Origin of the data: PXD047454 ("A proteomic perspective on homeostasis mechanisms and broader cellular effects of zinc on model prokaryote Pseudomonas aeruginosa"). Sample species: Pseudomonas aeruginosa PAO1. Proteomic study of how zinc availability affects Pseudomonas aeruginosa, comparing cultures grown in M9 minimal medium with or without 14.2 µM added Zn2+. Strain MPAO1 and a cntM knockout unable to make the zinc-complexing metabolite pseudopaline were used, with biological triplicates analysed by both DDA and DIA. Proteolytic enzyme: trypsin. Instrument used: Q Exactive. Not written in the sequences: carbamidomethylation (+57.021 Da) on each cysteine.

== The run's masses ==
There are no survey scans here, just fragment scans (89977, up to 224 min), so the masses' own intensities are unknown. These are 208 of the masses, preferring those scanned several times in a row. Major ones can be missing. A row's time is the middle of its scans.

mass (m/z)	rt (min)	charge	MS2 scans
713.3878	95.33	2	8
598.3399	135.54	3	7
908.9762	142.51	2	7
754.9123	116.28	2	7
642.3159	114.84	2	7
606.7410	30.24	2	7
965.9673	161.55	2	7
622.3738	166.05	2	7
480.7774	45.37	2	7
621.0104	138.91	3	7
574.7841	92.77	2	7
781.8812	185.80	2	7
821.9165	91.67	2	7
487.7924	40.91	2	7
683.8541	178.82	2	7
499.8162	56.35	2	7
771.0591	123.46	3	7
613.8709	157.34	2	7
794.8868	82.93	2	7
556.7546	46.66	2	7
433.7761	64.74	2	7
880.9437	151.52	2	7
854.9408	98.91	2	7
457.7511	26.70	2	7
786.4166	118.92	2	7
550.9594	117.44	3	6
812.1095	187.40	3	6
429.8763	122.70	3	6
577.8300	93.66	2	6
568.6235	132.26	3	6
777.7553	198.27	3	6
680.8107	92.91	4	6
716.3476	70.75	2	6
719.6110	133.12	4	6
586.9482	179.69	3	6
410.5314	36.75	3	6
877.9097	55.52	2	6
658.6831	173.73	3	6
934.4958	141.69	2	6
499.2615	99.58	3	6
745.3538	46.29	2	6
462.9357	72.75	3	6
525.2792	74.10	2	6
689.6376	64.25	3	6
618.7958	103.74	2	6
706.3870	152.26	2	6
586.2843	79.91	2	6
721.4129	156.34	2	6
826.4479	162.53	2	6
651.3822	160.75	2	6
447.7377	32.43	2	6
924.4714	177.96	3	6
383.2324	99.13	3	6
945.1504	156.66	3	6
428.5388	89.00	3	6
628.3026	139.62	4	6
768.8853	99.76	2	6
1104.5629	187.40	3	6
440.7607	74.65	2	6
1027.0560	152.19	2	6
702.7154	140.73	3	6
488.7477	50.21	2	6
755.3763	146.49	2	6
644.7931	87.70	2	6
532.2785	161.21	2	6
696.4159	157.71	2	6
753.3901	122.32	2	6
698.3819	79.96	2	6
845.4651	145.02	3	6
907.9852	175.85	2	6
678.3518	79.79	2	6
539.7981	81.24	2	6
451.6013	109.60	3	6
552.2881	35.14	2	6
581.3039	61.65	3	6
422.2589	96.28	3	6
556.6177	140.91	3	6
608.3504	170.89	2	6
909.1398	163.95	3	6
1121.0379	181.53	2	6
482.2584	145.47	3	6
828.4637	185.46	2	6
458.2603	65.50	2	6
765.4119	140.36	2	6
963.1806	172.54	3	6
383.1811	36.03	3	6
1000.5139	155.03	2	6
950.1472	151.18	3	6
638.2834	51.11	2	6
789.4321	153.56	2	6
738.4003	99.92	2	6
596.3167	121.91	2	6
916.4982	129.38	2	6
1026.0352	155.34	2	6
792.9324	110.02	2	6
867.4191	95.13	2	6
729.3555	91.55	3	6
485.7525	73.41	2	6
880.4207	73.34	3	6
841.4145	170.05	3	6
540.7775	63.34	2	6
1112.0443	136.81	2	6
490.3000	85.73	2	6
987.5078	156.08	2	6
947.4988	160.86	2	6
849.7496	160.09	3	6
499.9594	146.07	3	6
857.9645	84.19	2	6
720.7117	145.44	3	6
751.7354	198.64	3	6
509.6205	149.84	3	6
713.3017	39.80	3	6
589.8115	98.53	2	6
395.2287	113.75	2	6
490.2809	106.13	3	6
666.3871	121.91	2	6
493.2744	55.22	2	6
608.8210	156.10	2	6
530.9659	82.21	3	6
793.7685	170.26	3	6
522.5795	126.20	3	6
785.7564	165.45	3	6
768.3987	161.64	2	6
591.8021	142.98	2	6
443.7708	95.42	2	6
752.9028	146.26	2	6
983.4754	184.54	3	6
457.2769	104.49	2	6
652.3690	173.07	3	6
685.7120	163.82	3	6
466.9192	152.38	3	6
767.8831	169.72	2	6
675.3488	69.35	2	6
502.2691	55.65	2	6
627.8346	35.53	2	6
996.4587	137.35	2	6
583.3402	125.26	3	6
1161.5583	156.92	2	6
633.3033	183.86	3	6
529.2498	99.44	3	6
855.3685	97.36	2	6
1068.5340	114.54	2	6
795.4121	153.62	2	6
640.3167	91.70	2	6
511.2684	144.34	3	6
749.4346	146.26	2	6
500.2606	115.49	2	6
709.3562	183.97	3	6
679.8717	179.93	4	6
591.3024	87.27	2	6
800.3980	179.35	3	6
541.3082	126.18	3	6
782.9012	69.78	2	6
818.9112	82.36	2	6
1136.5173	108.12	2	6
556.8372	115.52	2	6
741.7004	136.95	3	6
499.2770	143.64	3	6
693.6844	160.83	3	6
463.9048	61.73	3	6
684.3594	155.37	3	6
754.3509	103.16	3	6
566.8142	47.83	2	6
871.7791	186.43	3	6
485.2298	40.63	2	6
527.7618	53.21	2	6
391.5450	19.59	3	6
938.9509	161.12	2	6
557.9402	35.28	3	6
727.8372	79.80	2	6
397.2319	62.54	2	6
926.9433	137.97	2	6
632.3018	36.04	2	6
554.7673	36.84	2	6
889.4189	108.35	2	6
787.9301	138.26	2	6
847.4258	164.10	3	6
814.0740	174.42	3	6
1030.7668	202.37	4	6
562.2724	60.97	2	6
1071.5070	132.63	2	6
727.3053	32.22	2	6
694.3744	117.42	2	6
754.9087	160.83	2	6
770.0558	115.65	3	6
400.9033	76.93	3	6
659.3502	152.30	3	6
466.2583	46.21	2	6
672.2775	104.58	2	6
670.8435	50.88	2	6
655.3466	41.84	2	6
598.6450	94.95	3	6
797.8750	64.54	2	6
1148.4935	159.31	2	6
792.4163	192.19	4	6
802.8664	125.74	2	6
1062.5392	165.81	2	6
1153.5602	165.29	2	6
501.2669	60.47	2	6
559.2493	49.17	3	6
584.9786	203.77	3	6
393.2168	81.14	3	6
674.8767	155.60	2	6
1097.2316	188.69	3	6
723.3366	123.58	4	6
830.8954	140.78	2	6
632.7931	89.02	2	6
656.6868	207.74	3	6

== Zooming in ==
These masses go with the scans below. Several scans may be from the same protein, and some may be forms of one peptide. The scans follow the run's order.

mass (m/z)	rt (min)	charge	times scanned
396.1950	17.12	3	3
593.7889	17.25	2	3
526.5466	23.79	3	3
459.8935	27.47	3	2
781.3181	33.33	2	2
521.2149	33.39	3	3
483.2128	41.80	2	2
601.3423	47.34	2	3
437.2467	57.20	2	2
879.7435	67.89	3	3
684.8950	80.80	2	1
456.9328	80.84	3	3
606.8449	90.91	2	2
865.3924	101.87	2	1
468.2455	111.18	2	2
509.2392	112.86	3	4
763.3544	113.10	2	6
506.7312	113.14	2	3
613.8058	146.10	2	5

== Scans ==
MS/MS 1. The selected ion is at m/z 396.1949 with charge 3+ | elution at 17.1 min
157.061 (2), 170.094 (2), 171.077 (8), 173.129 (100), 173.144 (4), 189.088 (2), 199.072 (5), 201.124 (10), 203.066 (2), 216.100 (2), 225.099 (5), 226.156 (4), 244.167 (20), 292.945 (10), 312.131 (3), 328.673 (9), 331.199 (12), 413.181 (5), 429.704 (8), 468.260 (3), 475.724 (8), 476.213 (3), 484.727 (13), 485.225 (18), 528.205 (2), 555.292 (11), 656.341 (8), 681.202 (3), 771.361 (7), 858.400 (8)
Assigned peaks: 173.129 -> a2, 244.167 -> y2, 485.225 -> y9-NH3^2, 484.727 -> y9-H2O^2, 331.199 -> y3, 555.292 -> y5, 201.124 -> b2, 328.673 -> y6^2, 858.400 -> y8, 429.704 -> y8^2, 171.077 -> TS-H2O internal, 656.341 -> y6, 771.361 -> y7, 225.099 -> SH internal, 413.181 -> TSHS internal, 226.156 -> y2-H2O, 468.260 -> y4, 312.131 -> SHS internal, 189.088 -> TS internal, 203.066 -> SD internal, 216.100 -> QS internal
Best hit: SLQSDTSHSPK - 99%
Source protein: Chaperone protein DnaJ (dnaJ, Q9HV44)

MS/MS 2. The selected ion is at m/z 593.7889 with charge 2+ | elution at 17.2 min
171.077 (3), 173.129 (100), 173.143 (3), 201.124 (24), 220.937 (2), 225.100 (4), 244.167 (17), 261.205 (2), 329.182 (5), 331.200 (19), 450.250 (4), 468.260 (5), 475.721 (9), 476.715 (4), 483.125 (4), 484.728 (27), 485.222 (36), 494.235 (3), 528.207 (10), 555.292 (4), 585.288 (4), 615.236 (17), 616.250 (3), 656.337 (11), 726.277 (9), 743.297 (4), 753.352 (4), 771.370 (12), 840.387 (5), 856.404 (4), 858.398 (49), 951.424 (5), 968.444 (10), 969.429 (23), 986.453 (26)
The same neutral mass as scan 1, at another charge and at about the same time. Recurring here: scan 1's b2, y2, y3, y4, y5, y6, y7 and y8.
Assigned peaks: 173.129 -> a2, 858.398 -> y8, 485.222 -> y9-NH3^2, 484.728 -> y9-H2O^2, 986.453 -> y9, 201.124 -> b2, 969.429 -> y9-NH3, 331.200 -> y3, 244.167 -> y2, 771.370 -> y7, 656.337 -> y6, 968.444 -> y9-H2O, 840.387 -> y8-H2O, 329.182 -> b3, 468.260 -> y4, 225.100 -> SH internal, 450.250 -> y4-H2O, 555.292 -> y5, 753.352 -> y7-H2O
Best hit: SLQSDTSHSPK - 99%
Source protein: Chaperone protein DnaJ (dnaJ, Q9HV44)

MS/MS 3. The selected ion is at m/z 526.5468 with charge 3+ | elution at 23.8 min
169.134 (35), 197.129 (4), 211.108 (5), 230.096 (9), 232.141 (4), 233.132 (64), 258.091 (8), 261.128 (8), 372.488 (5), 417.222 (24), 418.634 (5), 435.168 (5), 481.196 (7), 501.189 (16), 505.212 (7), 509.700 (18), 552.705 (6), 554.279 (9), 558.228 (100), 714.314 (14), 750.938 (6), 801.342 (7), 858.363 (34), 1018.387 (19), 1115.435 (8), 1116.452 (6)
Assigned peaks: 558.228 -> y10^2, 233.132 -> a2, 858.363 -> y8, 417.222 -> y4, 1018.387 -> y9, 509.700 -> y9^2, 501.189 -> y9-NH3^2, 714.314 -> y6, 230.096 -> PC-CO internal, 554.279 -> y5, 261.128 -> b2, 258.091 -> PC internal, 801.342 -> y7, 505.212 -> precursor-CH4SO^3, 232.141 -> y2, 197.129 -> b2-CH4SO
Best hit: M(+15.99)ISDPCGSCHGQGR - 99%
Source protein: Chaperone protein DnaJ (dnaJ, Q9HV44)

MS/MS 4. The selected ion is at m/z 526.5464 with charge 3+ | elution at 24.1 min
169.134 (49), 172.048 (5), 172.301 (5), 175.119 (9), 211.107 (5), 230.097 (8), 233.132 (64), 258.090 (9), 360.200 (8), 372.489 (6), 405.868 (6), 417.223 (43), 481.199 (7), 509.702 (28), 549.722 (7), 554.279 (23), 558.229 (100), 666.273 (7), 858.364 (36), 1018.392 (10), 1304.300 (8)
The same precursor as scan 3 and at about the same time. Shared peaks include that scan's y4, y5, y8, y9, y9^2 and y10^2.
Assigned peaks: 558.229 -> y10^2, 233.132 -> a2, 417.223 -> y4, 858.364 -> y8, 509.702 -> y9^2, 554.279 -> y5, 1018.392 -> y9, 175.119 -> y1, 258.090 -> PC internal, 230.097 -> PC-CO internal, 360.200 -> y3
Best hit: M(+15.99)ISDPCGSCHGQGR - 99%
Source protein: Chaperone protein DnaJ (dnaJ, Q9HV44)

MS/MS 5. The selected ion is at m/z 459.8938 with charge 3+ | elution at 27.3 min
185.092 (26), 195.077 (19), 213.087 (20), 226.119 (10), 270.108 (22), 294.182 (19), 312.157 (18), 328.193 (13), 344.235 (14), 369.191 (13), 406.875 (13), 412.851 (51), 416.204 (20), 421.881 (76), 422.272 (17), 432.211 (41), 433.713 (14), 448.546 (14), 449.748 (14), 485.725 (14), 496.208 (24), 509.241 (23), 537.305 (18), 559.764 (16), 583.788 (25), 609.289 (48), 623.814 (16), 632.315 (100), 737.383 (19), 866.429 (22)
Assigned peaks: 632.315 -> y11^2, 421.881 -> y11^3, 583.788 -> y10^2, 270.108 -> PGD internal, 866.429 -> y7, 737.383 -> y6, 294.182 -> y2, 195.077 -> b2-NH3, 537.305 -> y4, 422.272 -> y3, 433.713 -> y7^2, 369.191 -> y6^2
Best hit: NPGDKEAEDKFK - 99%
Source protein: Chaperone protein DnaJ (dnaJ, Q9HV44)

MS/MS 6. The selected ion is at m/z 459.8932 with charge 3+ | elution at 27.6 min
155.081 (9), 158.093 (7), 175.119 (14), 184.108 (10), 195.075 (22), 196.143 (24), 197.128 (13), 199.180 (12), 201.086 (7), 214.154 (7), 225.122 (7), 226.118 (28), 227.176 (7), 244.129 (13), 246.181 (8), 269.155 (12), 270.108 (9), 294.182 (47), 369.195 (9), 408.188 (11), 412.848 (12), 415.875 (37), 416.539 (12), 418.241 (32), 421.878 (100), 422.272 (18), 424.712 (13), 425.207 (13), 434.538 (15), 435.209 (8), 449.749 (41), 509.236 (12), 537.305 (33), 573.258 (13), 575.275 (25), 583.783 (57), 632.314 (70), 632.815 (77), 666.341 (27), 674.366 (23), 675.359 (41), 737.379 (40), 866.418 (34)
Same precursor as scan 5 and at about the same time. The peaks in common include scan 5's y3, y4, y6, y6^2, y7, y10^2, y11^2 and y11^3.
Assigned peaks: 421.878 -> y11^3, 632.815 -> y11^2 iso1, 632.314 -> y11^2, 583.783 -> y10^2, 294.182 -> y2, 737.379 -> y6, 866.418 -> y7, 537.305 -> y4, 666.341 -> y5, 575.275 -> y10-NH3^2, 195.075 -> b2-NH3, 422.272 -> y3, 425.207 -> y7-NH3^2, 244.129 -> DK internal, 424.712 -> y7-H2O^2, 269.155 -> y4^2, 184.108 -> a2, 270.108 -> PGD internal, 369.195 -> y6^2, 155.081 -> PG internal, 201.086 -> EA internal
Best hit: NPGDKEAEDKFK - 99%
Source protein: Chaperone protein DnaJ (dnaJ, Q9HV44)

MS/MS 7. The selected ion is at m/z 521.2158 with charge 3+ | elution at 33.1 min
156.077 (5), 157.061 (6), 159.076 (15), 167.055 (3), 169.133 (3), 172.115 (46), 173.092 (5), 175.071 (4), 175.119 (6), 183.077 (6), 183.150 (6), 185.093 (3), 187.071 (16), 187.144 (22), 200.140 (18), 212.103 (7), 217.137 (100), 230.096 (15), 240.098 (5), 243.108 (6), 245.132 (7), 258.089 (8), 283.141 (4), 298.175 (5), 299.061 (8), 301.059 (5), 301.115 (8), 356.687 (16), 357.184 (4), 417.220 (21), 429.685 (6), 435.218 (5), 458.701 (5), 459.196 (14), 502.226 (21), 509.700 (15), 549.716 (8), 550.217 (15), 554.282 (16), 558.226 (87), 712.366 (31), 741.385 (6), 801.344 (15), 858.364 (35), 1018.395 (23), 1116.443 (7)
Relative to scan 4, the neutral mass is about 15.99 Da lighter. Shared peaks include scan 4's y1, y4, y5, y8, y9, y9^2 and y10^2.
Assigned peaks: 217.137 -> a2, 558.226 -> y10^2, 858.364 -> y8, 1018.395 -> y9, 417.220 -> y4, 554.282 -> y5, 230.096 -> PC-CO internal, 801.344 -> y7, 509.700 -> y9^2, 549.716 -> y10-NH3^2, 258.089 -> PC internal, 245.132 -> b2, 175.119 -> y1, 243.108 -> GQG internal, 429.685 -> y8^2
Best hit: MISDPCGSCHGQGR - 99%
Source protein: Chaperone protein DnaJ (dnaJ, Q9HV44)

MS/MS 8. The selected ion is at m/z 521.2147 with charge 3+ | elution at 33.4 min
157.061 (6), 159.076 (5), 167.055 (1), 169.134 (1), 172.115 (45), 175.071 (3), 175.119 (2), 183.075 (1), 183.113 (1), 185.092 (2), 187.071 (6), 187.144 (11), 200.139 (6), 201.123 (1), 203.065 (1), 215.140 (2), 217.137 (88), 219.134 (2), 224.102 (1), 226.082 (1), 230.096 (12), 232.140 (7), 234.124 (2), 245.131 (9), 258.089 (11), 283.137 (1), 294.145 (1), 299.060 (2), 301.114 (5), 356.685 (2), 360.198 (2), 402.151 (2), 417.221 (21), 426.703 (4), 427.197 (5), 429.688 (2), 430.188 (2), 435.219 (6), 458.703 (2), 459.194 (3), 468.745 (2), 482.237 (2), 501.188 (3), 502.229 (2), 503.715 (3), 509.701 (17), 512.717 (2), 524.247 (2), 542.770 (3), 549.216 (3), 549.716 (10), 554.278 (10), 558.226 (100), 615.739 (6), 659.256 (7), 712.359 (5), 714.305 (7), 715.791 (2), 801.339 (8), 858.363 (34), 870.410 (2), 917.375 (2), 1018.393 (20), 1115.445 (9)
Same precursor as scan 7 and at about the same time. Recurring here: scan 7's y4, y5, y7, y8, y8^2, y9, y9^2 and y10^2.
Assigned peaks: 558.226 -> y10^2, 217.137 -> a2, 858.363 -> y8, 417.221 -> y4, 1018.393 -> y9, 509.701 -> y9^2, 230.096 -> PC-CO internal, 258.089 -> PC internal, 554.278 -> y5, 549.716 -> y10-NH3^2, 245.131 -> b2, 1115.445 -> y10, 801.339 -> y7, 714.305 -> y6, 659.256 -> y12^2, 232.140 -> y2, 615.739 -> y11^2, 501.188 -> y9-NH3^2, 175.071 -> SD-CO internal, 549.216 -> y10-H2O^2, 360.198 -> y3, 429.688 -> y8^2, 715.791 -> y13^2, 175.119 -> y1, 203.065 -> SD internal, 183.113 -> IS-H2O internal, 201.123 -> IS internal
Best hit: MISDPCGSCHGQGR - 99%
Source protein: Chaperone protein DnaJ (dnaJ, Q9HV44)

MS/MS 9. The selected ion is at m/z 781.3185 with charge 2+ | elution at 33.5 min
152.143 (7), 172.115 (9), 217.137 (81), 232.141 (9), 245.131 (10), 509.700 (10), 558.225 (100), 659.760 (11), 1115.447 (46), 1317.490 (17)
Same neutral mass as scan 8, in a different charge state and at about the same time. Shared peaks include that scan's b2, y2, y9^2, y10 and y10^2.
Assigned peaks: 558.225 -> y10^2, 217.137 -> a2, 1115.447 -> y10, 1317.490 -> y12, 509.700 -> y9^2, 245.131 -> b2, 232.141 -> y2
Best hit: MISDPCGSCHGQGR - 90%
Source protein: Chaperone protein DnaJ (dnaJ, Q9HV44)

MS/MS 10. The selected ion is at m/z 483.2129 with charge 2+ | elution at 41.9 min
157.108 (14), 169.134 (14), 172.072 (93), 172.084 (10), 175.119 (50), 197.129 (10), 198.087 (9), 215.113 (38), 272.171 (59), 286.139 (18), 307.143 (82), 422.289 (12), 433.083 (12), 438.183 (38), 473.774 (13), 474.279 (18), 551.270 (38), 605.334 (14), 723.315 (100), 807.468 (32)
Assigned peaks: 723.315 -> y6, 172.072 -> b3, 307.143 -> y2, 438.183 -> y3, 551.270 -> y4, 286.139 -> GDL internal
Best hit: GGGAGDLMCK - 99%
Source protein: Chaperone protein DnaJ (dnaJ, Q9HV44)

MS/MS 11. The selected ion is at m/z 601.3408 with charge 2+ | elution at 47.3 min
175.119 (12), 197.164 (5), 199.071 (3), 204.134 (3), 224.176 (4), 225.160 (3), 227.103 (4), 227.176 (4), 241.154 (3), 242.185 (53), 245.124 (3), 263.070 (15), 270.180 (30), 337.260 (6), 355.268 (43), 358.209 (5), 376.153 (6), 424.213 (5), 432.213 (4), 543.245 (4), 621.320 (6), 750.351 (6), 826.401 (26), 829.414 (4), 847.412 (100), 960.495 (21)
Assigned peaks: 847.412 -> y8, 242.185 -> b2, 355.268 -> b3, 960.495 -> y9, 337.260 -> b3-H2O, 750.351 -> y7, 621.320 -> y6, 424.213 -> y8^2, 227.103 -> PE internal, 829.414 -> y8-H2O, 224.176 -> b2-H2O, 225.160 -> b2-NH3, 204.134 -> y2
Best hit: LKIPESTQTGK - 99%
Source protein: Chaperone protein DnaJ (dnaJ, Q9HV44)

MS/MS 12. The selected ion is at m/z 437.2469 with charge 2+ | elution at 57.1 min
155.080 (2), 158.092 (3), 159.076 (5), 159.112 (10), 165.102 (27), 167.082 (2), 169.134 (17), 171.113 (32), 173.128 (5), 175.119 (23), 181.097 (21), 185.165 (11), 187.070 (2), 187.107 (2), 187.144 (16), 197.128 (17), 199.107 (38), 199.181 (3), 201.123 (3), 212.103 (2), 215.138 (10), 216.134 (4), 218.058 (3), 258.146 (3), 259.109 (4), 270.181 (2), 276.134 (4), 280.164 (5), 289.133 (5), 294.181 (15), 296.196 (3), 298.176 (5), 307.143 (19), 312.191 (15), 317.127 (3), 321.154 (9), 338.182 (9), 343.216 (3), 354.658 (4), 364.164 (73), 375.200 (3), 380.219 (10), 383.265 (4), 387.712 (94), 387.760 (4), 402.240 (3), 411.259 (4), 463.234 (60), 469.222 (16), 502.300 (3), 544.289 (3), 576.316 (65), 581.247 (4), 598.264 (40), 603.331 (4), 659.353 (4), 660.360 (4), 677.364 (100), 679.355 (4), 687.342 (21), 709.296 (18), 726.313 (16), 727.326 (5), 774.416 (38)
Assigned peaks: 677.364 -> y6, 387.712 -> y7^2, 364.164 -> y3, 576.316 -> y5, 463.234 -> y4, 199.107 -> PT internal, 774.416 -> y7, 171.113 -> PT-CO internal, 181.097 -> PT-H2O internal, 307.143 -> y2, 169.134 -> a2, 197.128 -> b2, 187.144 -> TL-CO internal, 312.191 -> PTL internal, 294.181 -> PTL-H2O internal, 215.138 -> TL internal, 289.133 -> y2-H2O, 298.176 -> b3, 280.164 -> b3-H2O, 383.265 -> a4, 659.353 -> y6-H2O, 411.259 -> b4, 317.127 -> VGC internal, 218.058 -> GC internal, 270.181 -> a3
Best hit: VPTLVGCK - 99%
Source protein: Chaperone protein DnaJ (dnaJ, Q9HV44)

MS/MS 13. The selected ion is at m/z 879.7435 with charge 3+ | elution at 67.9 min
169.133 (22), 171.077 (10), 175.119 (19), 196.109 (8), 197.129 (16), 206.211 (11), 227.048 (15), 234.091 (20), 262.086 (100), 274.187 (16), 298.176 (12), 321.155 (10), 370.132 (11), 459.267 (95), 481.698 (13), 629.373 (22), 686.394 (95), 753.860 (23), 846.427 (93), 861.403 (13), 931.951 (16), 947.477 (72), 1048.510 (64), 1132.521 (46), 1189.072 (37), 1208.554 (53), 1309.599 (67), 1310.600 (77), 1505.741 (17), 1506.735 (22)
Assigned peaks: 262.086 -> b2, 459.267 -> y4, 686.394 -> y7, 846.427 -> y8, 1310.600 -> y12 iso1, 947.477 -> y9, 1309.599 -> y12, 1208.554 -> y11, 169.133 -> PV-CO internal, 629.373 -> y6, 234.091 -> a2, 175.119 -> y1, 274.187 -> y2, 197.129 -> PV internal, 298.176 -> TPV internal
Best hit: TCNGSGAKPGTTPVTCTTCGGIGQVR - 90%
Source protein: Chaperone protein DnaJ (dnaJ, Q9HV44)

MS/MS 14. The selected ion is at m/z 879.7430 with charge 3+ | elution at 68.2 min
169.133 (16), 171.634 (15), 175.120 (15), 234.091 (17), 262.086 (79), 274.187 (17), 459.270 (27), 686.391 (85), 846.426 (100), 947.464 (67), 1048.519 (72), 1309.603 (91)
Same precursor as scan 13 and at about the same time. Recurring here: that scan's b2, y1, y2, y4, y7, y8, y9 and y12.
Assigned peaks: 846.426 -> y8, 1309.603 -> y12, 686.391 -> y7, 262.086 -> b2, 1048.519 -> y10, 947.464 -> y9, 459.270 -> y4, 234.091 -> a2, 274.187 -> y2, 175.120 -> y1
Best hit: TCNGSGAKPGTTPVTCTTCGGIGQVR - 90%
Source protein: Chaperone protein DnaJ (dnaJ, Q9HV44)

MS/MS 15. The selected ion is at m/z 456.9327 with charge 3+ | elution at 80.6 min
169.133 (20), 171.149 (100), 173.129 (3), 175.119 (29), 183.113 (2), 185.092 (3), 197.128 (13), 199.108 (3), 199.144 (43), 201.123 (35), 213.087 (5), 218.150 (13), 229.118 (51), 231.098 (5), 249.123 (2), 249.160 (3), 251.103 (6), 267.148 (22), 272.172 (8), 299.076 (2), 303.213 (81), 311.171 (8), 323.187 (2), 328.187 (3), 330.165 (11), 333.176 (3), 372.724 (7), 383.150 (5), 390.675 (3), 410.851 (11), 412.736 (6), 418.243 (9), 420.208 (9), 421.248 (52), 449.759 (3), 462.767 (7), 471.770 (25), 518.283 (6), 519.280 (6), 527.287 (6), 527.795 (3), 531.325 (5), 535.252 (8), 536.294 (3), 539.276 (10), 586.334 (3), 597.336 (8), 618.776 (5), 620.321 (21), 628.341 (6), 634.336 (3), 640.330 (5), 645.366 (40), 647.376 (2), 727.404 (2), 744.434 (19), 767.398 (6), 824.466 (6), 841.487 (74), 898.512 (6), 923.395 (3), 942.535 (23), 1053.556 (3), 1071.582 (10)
Assigned peaks: 171.149 -> a2, 303.213 -> y2, 841.487 -> y7, 421.248 -> y7^2, 229.118 -> VE internal, 199.144 -> b2, 645.366 -> y5, 201.123 -> VE-CO internal, 175.119 -> y1, 471.770 -> y8^2, 942.535 -> y8, 169.133 -> PV-CO internal, 744.434 -> y6, 197.128 -> PV internal, 330.165 -> VET internal, 1071.582 -> y9, 418.243 -> y3, 311.171 -> PVN internal, 462.767 -> y8-H2O^2, 372.724 -> y6^2, 527.287 -> y9-H2O^2, 628.341 -> y5-NH3, 824.466 -> y7-NH3, 412.736 -> y7-NH3^2, 531.325 -> y4, 231.098 -> ET internal, 213.087 -> ET-H2O internal, 199.108 -> TP internal, 536.294 -> y9^2, 328.187 -> VVE internal, 323.187 -> y5^2, 727.404 -> y6-NH3
Best hit: VVVETPVNLDKR - 99%
Source protein: Chaperone protein DnaJ (dnaJ, Q9HV44)

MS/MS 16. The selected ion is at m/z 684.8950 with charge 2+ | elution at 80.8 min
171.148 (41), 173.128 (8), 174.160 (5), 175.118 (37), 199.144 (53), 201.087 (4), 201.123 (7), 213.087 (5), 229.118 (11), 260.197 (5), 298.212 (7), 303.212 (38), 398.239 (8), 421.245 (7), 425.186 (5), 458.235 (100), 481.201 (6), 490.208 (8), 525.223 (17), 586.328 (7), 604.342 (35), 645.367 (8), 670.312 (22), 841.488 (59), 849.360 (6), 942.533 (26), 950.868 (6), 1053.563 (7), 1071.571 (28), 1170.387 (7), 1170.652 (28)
Same neutral mass as scan 15, in a different charge state and at about the same time. Recurring here: that scan's b2, y1, y2, y5, y7, y7^2, y8 and y9.
Assigned peaks: 841.488 -> y7, 199.144 -> b2, 171.148 -> a2, 303.212 -> y2, 175.118 -> y1, 1071.571 -> y9, 1170.652 -> y10, 942.533 -> y8, 229.118 -> VE internal, 645.367 -> y5, 201.123 -> VE-CO internal, 298.212 -> b3, 1053.563 -> y9-H2O, 421.245 -> y7^2
Best hit: VVVETPVNLDKR - 99%
Source protein: Chaperone protein DnaJ (dnaJ, Q9HV44)

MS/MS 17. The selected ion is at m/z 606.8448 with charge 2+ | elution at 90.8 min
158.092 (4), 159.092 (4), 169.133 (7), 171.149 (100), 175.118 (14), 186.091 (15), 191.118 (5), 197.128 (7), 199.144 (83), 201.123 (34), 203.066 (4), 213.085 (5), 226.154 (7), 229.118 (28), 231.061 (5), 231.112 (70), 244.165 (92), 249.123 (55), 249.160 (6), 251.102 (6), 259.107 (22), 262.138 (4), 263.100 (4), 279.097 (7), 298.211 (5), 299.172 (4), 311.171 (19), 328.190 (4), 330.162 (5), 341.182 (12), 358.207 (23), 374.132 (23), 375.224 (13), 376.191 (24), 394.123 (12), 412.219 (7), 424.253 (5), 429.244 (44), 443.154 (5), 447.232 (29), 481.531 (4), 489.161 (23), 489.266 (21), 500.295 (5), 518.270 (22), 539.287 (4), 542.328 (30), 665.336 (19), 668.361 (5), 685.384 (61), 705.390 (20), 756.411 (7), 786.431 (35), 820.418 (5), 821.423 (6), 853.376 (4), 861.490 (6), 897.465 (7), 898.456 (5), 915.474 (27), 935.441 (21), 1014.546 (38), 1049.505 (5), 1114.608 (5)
Relative to scan 16, this peptide measures about 156.10 Da lighter. Recurring here: that scan's b2 and b3. Shifted by that mass: scan 16's y5 to 489.266 (y4 here), y7 to 685.384 (y6 here), y8 to 786.431 (y7 here), y9 to 915.474 (y8 here), y10 to 1014.546 (y9 here).
Assigned peaks: 171.149 -> a2, 199.144 -> b2, 685.384 -> y6, 1014.546 -> y9, 786.431 -> y7, 915.474 -> y8, 489.266 -> y4, 311.171 -> PVN internal, 375.224 -> y3, 897.465 -> y8-H2O, 412.219 -> TPVN internal, 668.361 -> y6-NH3, 424.253 -> PVNL internal, 898.456 -> y8-NH3, 298.211 -> b3, 330.162 -> VET internal, 262.138 -> y2
Best hit: VVVETPVNLDK - 99%
Source protein: Chaperone protein DnaJ (dnaJ, Q9HV44)

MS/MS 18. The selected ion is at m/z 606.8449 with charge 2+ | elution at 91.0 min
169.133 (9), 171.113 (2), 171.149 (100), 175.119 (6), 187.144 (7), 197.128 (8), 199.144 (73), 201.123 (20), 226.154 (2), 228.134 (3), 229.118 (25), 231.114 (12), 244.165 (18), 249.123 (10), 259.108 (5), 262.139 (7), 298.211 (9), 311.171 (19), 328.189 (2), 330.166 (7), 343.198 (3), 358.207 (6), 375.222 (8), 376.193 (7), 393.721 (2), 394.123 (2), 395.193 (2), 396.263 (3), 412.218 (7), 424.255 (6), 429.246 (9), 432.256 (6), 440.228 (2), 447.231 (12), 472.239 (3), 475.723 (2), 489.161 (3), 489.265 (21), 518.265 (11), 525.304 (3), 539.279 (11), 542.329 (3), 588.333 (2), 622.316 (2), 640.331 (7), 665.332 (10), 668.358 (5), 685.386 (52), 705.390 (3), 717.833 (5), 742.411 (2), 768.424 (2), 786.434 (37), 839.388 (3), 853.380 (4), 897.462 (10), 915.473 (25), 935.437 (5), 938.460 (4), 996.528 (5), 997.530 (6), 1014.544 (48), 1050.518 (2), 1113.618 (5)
Same precursor as scan 17 and at about the same time. Recurring here: that scan's b3, y2, y3, y4, y6, y7, y8 and y9.
Assigned peaks: 171.149 -> a2, 199.144 -> b2, 685.386 -> y6, 1014.544 -> y9, 786.434 -> y7, 915.473 -> y8, 229.118 -> VE internal, 489.265 -> y4, 201.123 -> VE-CO internal, 311.171 -> PVN internal, 539.279 -> PVNLD internal, 897.462 -> y8-H2O, 169.133 -> PV-CO internal, 298.211 -> b3, 375.222 -> y3, 197.128 -> PV internal, 412.218 -> TPVN internal, 330.166 -> VET internal, 262.139 -> y2, 424.255 -> PVNL internal, 997.530 -> y9-H2O iso1, 668.358 -> y6-NH3, 996.528 -> y9-H2O, 1113.618 -> y10, 228.134 -> NL internal, 343.198 -> y6^2, 472.239 -> y4-NH3, 588.333 -> y5, 393.721 -> y7^2, 768.424 -> y7-H2O
Best hit: VVVETPVNLDK - 99%
Source protein: Chaperone protein DnaJ (dnaJ, Q9HV44)

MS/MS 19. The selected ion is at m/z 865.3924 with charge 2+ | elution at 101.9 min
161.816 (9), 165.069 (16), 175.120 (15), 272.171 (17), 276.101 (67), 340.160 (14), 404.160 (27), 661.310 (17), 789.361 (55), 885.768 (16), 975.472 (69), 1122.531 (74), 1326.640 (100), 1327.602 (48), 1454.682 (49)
Assigned peaks: 1326.640 -> y11, 1122.531 -> y9, 975.472 -> y8, 276.101 -> b2, 789.361 -> y6, 1454.682 -> y12, 404.160 -> b3, 661.310 -> y5, 272.171 -> y2, 175.120 -> y1, 340.160 -> b3-CH4SO
Best hit: M(+15.99)QQGFFSVQQTCPR - 99%
Source protein: Chaperone protein DnaJ (dnaJ, Q9HV44)

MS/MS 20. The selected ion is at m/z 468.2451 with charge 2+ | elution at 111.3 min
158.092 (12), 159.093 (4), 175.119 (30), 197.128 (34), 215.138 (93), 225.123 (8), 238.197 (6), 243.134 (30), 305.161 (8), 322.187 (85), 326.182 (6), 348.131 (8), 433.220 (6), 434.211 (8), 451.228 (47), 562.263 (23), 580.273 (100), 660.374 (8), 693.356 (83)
Assigned peaks: 580.273 -> y4, 215.138 -> a2, 322.187 -> y2, 693.356 -> y5, 451.228 -> y3, 175.119 -> y1, 243.134 -> b2, 562.263 -> y4-H2O, 158.092 -> y1-NH3, 225.123 -> b2-H2O, 305.161 -> y2-NH3, 433.220 -> y3-H2O
Best hit: ELLEEFR - 99%
Source protein: Chaperone protein DnaJ (dnaJ, Q9HV44)

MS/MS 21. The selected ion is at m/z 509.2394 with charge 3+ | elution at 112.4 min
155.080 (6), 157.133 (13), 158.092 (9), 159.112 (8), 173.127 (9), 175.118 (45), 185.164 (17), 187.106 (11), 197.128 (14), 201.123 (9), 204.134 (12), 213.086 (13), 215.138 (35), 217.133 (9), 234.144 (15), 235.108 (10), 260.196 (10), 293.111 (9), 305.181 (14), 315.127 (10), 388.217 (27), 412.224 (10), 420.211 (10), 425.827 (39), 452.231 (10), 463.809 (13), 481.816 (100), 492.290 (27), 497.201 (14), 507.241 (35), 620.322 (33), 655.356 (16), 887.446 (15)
Assigned peaks: 507.241 -> y5, 620.322 -> y6, 234.144 -> y2, 305.181 -> y3, 497.201 -> b5-H2O, 420.211 -> y4, 315.127 -> b3
Best hit: EANEAYEVLSDASK - 90%
Source protein: Chaperone protein DnaJ (dnaJ, Q9HV44)

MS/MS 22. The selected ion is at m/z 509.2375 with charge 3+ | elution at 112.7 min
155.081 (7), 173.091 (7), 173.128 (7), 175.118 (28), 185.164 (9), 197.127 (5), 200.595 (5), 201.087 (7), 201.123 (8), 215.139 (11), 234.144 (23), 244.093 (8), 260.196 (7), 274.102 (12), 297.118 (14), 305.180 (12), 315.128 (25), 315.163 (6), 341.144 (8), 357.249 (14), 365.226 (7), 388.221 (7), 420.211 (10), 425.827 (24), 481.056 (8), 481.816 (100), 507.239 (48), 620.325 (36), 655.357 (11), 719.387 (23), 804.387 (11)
Same precursor as scan 21 and at about the same time. The peaks in common include that scan's b3, y2, y3, y4, y5 and y6.
Assigned peaks: 507.239 -> y5, 620.325 -> y6, 315.128 -> b3, 719.387 -> y7, 234.144 -> y2, 297.118 -> b3-H2O, 305.180 -> y3, 274.102 -> SDA internal, 420.211 -> y4, 244.093 -> NE internal, 201.123 -> LS internal, 173.128 -> LS-CO internal, 173.091 -> a2, 201.087 -> b2
Best hit: EANEAYEVLSDASK - 99%
Source protein: Chaperone protein DnaJ (dnaJ, Q9HV44)

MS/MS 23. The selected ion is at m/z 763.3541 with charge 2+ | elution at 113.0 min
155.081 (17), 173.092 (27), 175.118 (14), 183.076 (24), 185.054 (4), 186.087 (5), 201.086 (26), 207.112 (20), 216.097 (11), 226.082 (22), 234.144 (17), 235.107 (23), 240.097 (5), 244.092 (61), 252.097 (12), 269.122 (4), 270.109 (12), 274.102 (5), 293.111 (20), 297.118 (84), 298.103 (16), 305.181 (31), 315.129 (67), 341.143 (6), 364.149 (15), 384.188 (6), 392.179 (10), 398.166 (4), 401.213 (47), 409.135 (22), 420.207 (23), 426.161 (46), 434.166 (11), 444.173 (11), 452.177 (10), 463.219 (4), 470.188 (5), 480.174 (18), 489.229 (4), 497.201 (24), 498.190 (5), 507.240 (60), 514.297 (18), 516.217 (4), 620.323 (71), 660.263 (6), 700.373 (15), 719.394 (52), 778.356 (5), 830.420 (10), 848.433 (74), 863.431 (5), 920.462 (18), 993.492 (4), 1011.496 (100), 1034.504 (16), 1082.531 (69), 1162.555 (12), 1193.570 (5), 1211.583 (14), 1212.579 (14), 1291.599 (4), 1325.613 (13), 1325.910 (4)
The same neutral mass as scan 21, at another charge. Shared peaks include that scan's b3, y2, y3, y4, y5 and y6.
Assigned peaks: 1011.496 -> y9, 297.118 -> b3-H2O, 848.433 -> y8, 620.323 -> y6, 1082.531 -> y10, 315.129 -> b3, 244.092 -> NE internal, 507.240 -> y5, 719.394 -> y7, 426.161 -> b4-H2O, 305.181 -> y3, 173.092 -> a2, 201.086 -> b2, 183.076 -> b2-H2O, 497.201 -> b5-H2O, 420.207 -> y4, 226.082 -> NE-H2O internal, 293.111 -> YE internal, 234.144 -> y2, 298.103 -> b3-NH3, 1212.579 -> y11 iso1, 1211.583 -> y11, 1325.613 -> y12, 216.097 -> NE-CO internal, 444.173 -> b4, 830.420 -> y8-H2O, 392.179 -> YEV internal, 660.263 -> b6-H2O, 186.087 -> AN internal, 274.102 -> SDA internal, 1193.570 -> y11-H2O, 993.492 -> y9-H2O, 489.229 -> y5-H2O, 463.219 -> AYEV internal
Best hit: EANEAYEVLSDASK - 99%
Source protein: Chaperone protein DnaJ (dnaJ, Q9HV44)
Probably mixed in: YAEQNGYWLPER (2+, m/z 763.35): 175.118 -> y1, 235.107 -> b2, 364.149 -> b3, 401.213 -> y3, 514.297 -> y4, 700.373 -> y5, 920.462 -> y7, 1034.504 -> y8, 1162.555 -> y9, 1291.599 -> y10

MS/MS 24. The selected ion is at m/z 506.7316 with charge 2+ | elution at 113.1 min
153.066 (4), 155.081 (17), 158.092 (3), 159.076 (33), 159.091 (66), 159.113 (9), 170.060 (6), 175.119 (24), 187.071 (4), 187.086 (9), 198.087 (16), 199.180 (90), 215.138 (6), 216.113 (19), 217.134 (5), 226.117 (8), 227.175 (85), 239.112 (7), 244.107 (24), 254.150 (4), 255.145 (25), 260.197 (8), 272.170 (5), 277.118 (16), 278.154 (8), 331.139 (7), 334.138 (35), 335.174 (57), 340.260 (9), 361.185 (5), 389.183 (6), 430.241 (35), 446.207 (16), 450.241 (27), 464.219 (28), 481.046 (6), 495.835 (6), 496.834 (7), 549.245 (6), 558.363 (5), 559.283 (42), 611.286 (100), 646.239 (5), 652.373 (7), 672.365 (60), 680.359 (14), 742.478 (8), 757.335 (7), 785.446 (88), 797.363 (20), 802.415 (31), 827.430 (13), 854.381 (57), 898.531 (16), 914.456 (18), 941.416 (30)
Assigned peaks: 611.286 -> y5, 159.091 -> W immonium, 335.174 -> y3, 854.381 -> y7, 334.138 -> FEG internal, 159.076 -> b2, 941.416 -> y8, 464.219 -> y4, 797.363 -> y6, 198.087 -> b3-H2O, 446.207 -> y4-H2O, 278.154 -> y2, 331.139 -> SGW internal, 549.245 -> b5
Best hit: ASGWFEGMK - 99%
Source protein: Chaperone protein DnaJ (dnaJ, Q9HV44)
Probably mixed in: ILLLEGTPR (2+, m/z 506.31): 175.119 -> y1, 227.175 -> b2, 272.170 -> y2, 340.260 -> b3, 430.241 -> y4, 559.283 -> y5, 672.365 -> y6, 785.446 -> y7, 898.531 -> y8

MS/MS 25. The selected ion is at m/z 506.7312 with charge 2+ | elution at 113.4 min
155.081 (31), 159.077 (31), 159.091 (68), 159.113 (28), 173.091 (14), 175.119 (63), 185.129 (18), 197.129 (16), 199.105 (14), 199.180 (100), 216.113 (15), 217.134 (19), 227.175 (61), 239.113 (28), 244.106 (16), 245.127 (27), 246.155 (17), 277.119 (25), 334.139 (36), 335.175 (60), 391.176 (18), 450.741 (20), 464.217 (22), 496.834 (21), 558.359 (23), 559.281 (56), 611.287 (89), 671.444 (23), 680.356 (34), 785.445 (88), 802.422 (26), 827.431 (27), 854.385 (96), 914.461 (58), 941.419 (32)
The same precursor as scan 24 and at about the same time. Shared peaks include scan 24's b2, y3, y4, y5, y7 and y8.
Assigned peaks: 854.385 -> y7, 611.287 -> y5, 159.091 -> W immonium, 335.175 -> y3, 334.139 -> FEG internal, 941.419 -> y8, 159.077 -> b2, 464.217 -> y4, 391.176 -> GWF internal
Best hit: ASGWFEGMK - 99%
Source protein: Chaperone protein DnaJ (dnaJ, Q9HV44)

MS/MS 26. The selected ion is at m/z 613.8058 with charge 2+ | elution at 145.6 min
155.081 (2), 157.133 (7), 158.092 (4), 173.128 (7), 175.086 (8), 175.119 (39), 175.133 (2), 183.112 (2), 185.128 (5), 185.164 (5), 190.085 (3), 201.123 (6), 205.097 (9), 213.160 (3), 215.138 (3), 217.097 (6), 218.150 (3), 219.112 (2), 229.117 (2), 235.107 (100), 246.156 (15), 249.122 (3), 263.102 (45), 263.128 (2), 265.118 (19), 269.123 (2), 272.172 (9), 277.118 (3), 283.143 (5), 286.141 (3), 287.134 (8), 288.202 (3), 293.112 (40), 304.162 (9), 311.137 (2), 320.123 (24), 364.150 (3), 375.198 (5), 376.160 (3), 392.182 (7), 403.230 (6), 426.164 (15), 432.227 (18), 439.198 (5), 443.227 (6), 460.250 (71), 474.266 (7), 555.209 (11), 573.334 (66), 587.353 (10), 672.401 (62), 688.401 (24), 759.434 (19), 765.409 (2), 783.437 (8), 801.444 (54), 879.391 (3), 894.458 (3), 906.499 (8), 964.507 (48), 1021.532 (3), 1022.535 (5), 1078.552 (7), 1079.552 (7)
Assigned peaks: 235.107 -> a2, 460.250 -> y4, 573.334 -> y5, 672.401 -> y6, 801.444 -> y7, 964.507 -> y8, 263.102 -> b2, 293.112 -> YE internal, 175.119 -> y1, 265.118 -> YE-CO internal, 426.164 -> b3, 555.209 -> b4, 304.162 -> y2, 287.134 -> y2-NH3, 783.437 -> y7-H2O, 392.182 -> YEV internal, 403.230 -> y3, 443.227 -> y4-NH3, 201.123 -> EV-CO internal, 185.164 -> VL-CO internal, 283.143 -> FY-CO internal, 158.092 -> y1-NH3, 286.141 -> GVE internal, 213.160 -> VL internal, 229.117 -> EV internal, 311.137 -> FY internal
Best hit: DFYEVLGVER - 99%
Source protein: Chaperone protein DnaJ (dnaJ, Q9HV44)

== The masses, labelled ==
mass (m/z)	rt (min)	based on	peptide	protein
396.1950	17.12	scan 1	SLQSDTSHSPK	dnaJ
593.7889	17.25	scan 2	SLQSDTSHSPK	dnaJ
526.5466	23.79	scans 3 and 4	M(+15.99)ISDPCGSCHGQGR	dnaJ
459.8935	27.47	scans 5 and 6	NPGDKEAEDKFK	dnaJ
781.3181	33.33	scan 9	MISDPCGSCHGQGR	dnaJ
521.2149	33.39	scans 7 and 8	MISDPCGSCHGQGR	dnaJ
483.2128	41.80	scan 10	GGGAGDLMCK	dnaJ
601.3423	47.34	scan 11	LKIPESTQTGK	dnaJ
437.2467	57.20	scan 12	VPTLVGCK	dnaJ
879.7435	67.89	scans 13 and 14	TCNGSGAKPGTTPVTCTTCGGIGQVR	dnaJ
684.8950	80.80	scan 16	VVVETPVNLDKR	dnaJ
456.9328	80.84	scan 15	VVVETPVNLDKR	dnaJ
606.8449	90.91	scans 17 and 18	VVVETPVNLDK	dnaJ
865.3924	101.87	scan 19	M(+15.99)QQGFFSVQQTCPR	dnaJ
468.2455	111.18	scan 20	ELLEEFR	dnaJ
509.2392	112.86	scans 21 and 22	EANEAYEVLSDASK	dnaJ
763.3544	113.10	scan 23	EANEAYEVLSDASK	dnaJ
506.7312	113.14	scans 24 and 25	ASGWFEGMK	dnaJ
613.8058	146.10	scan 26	DFYEVLGVER	dnaJ

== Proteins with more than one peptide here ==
- Scans 1, 2, 3, 4, 5, 6, 7, 8, 9, 10, 11, 12, 13, 14, 15, 16, 17, 18, 19, 20, 21, 22, 23, 24, 25 and 26: 14 peptides of Chaperone protein DnaJ (dnaJ, Q9HV44). These scans cover residues 5-14, 37-62, 143-190, 197-210, 296-306, 320-341, 344-350 and 352-371 of its 377 residues.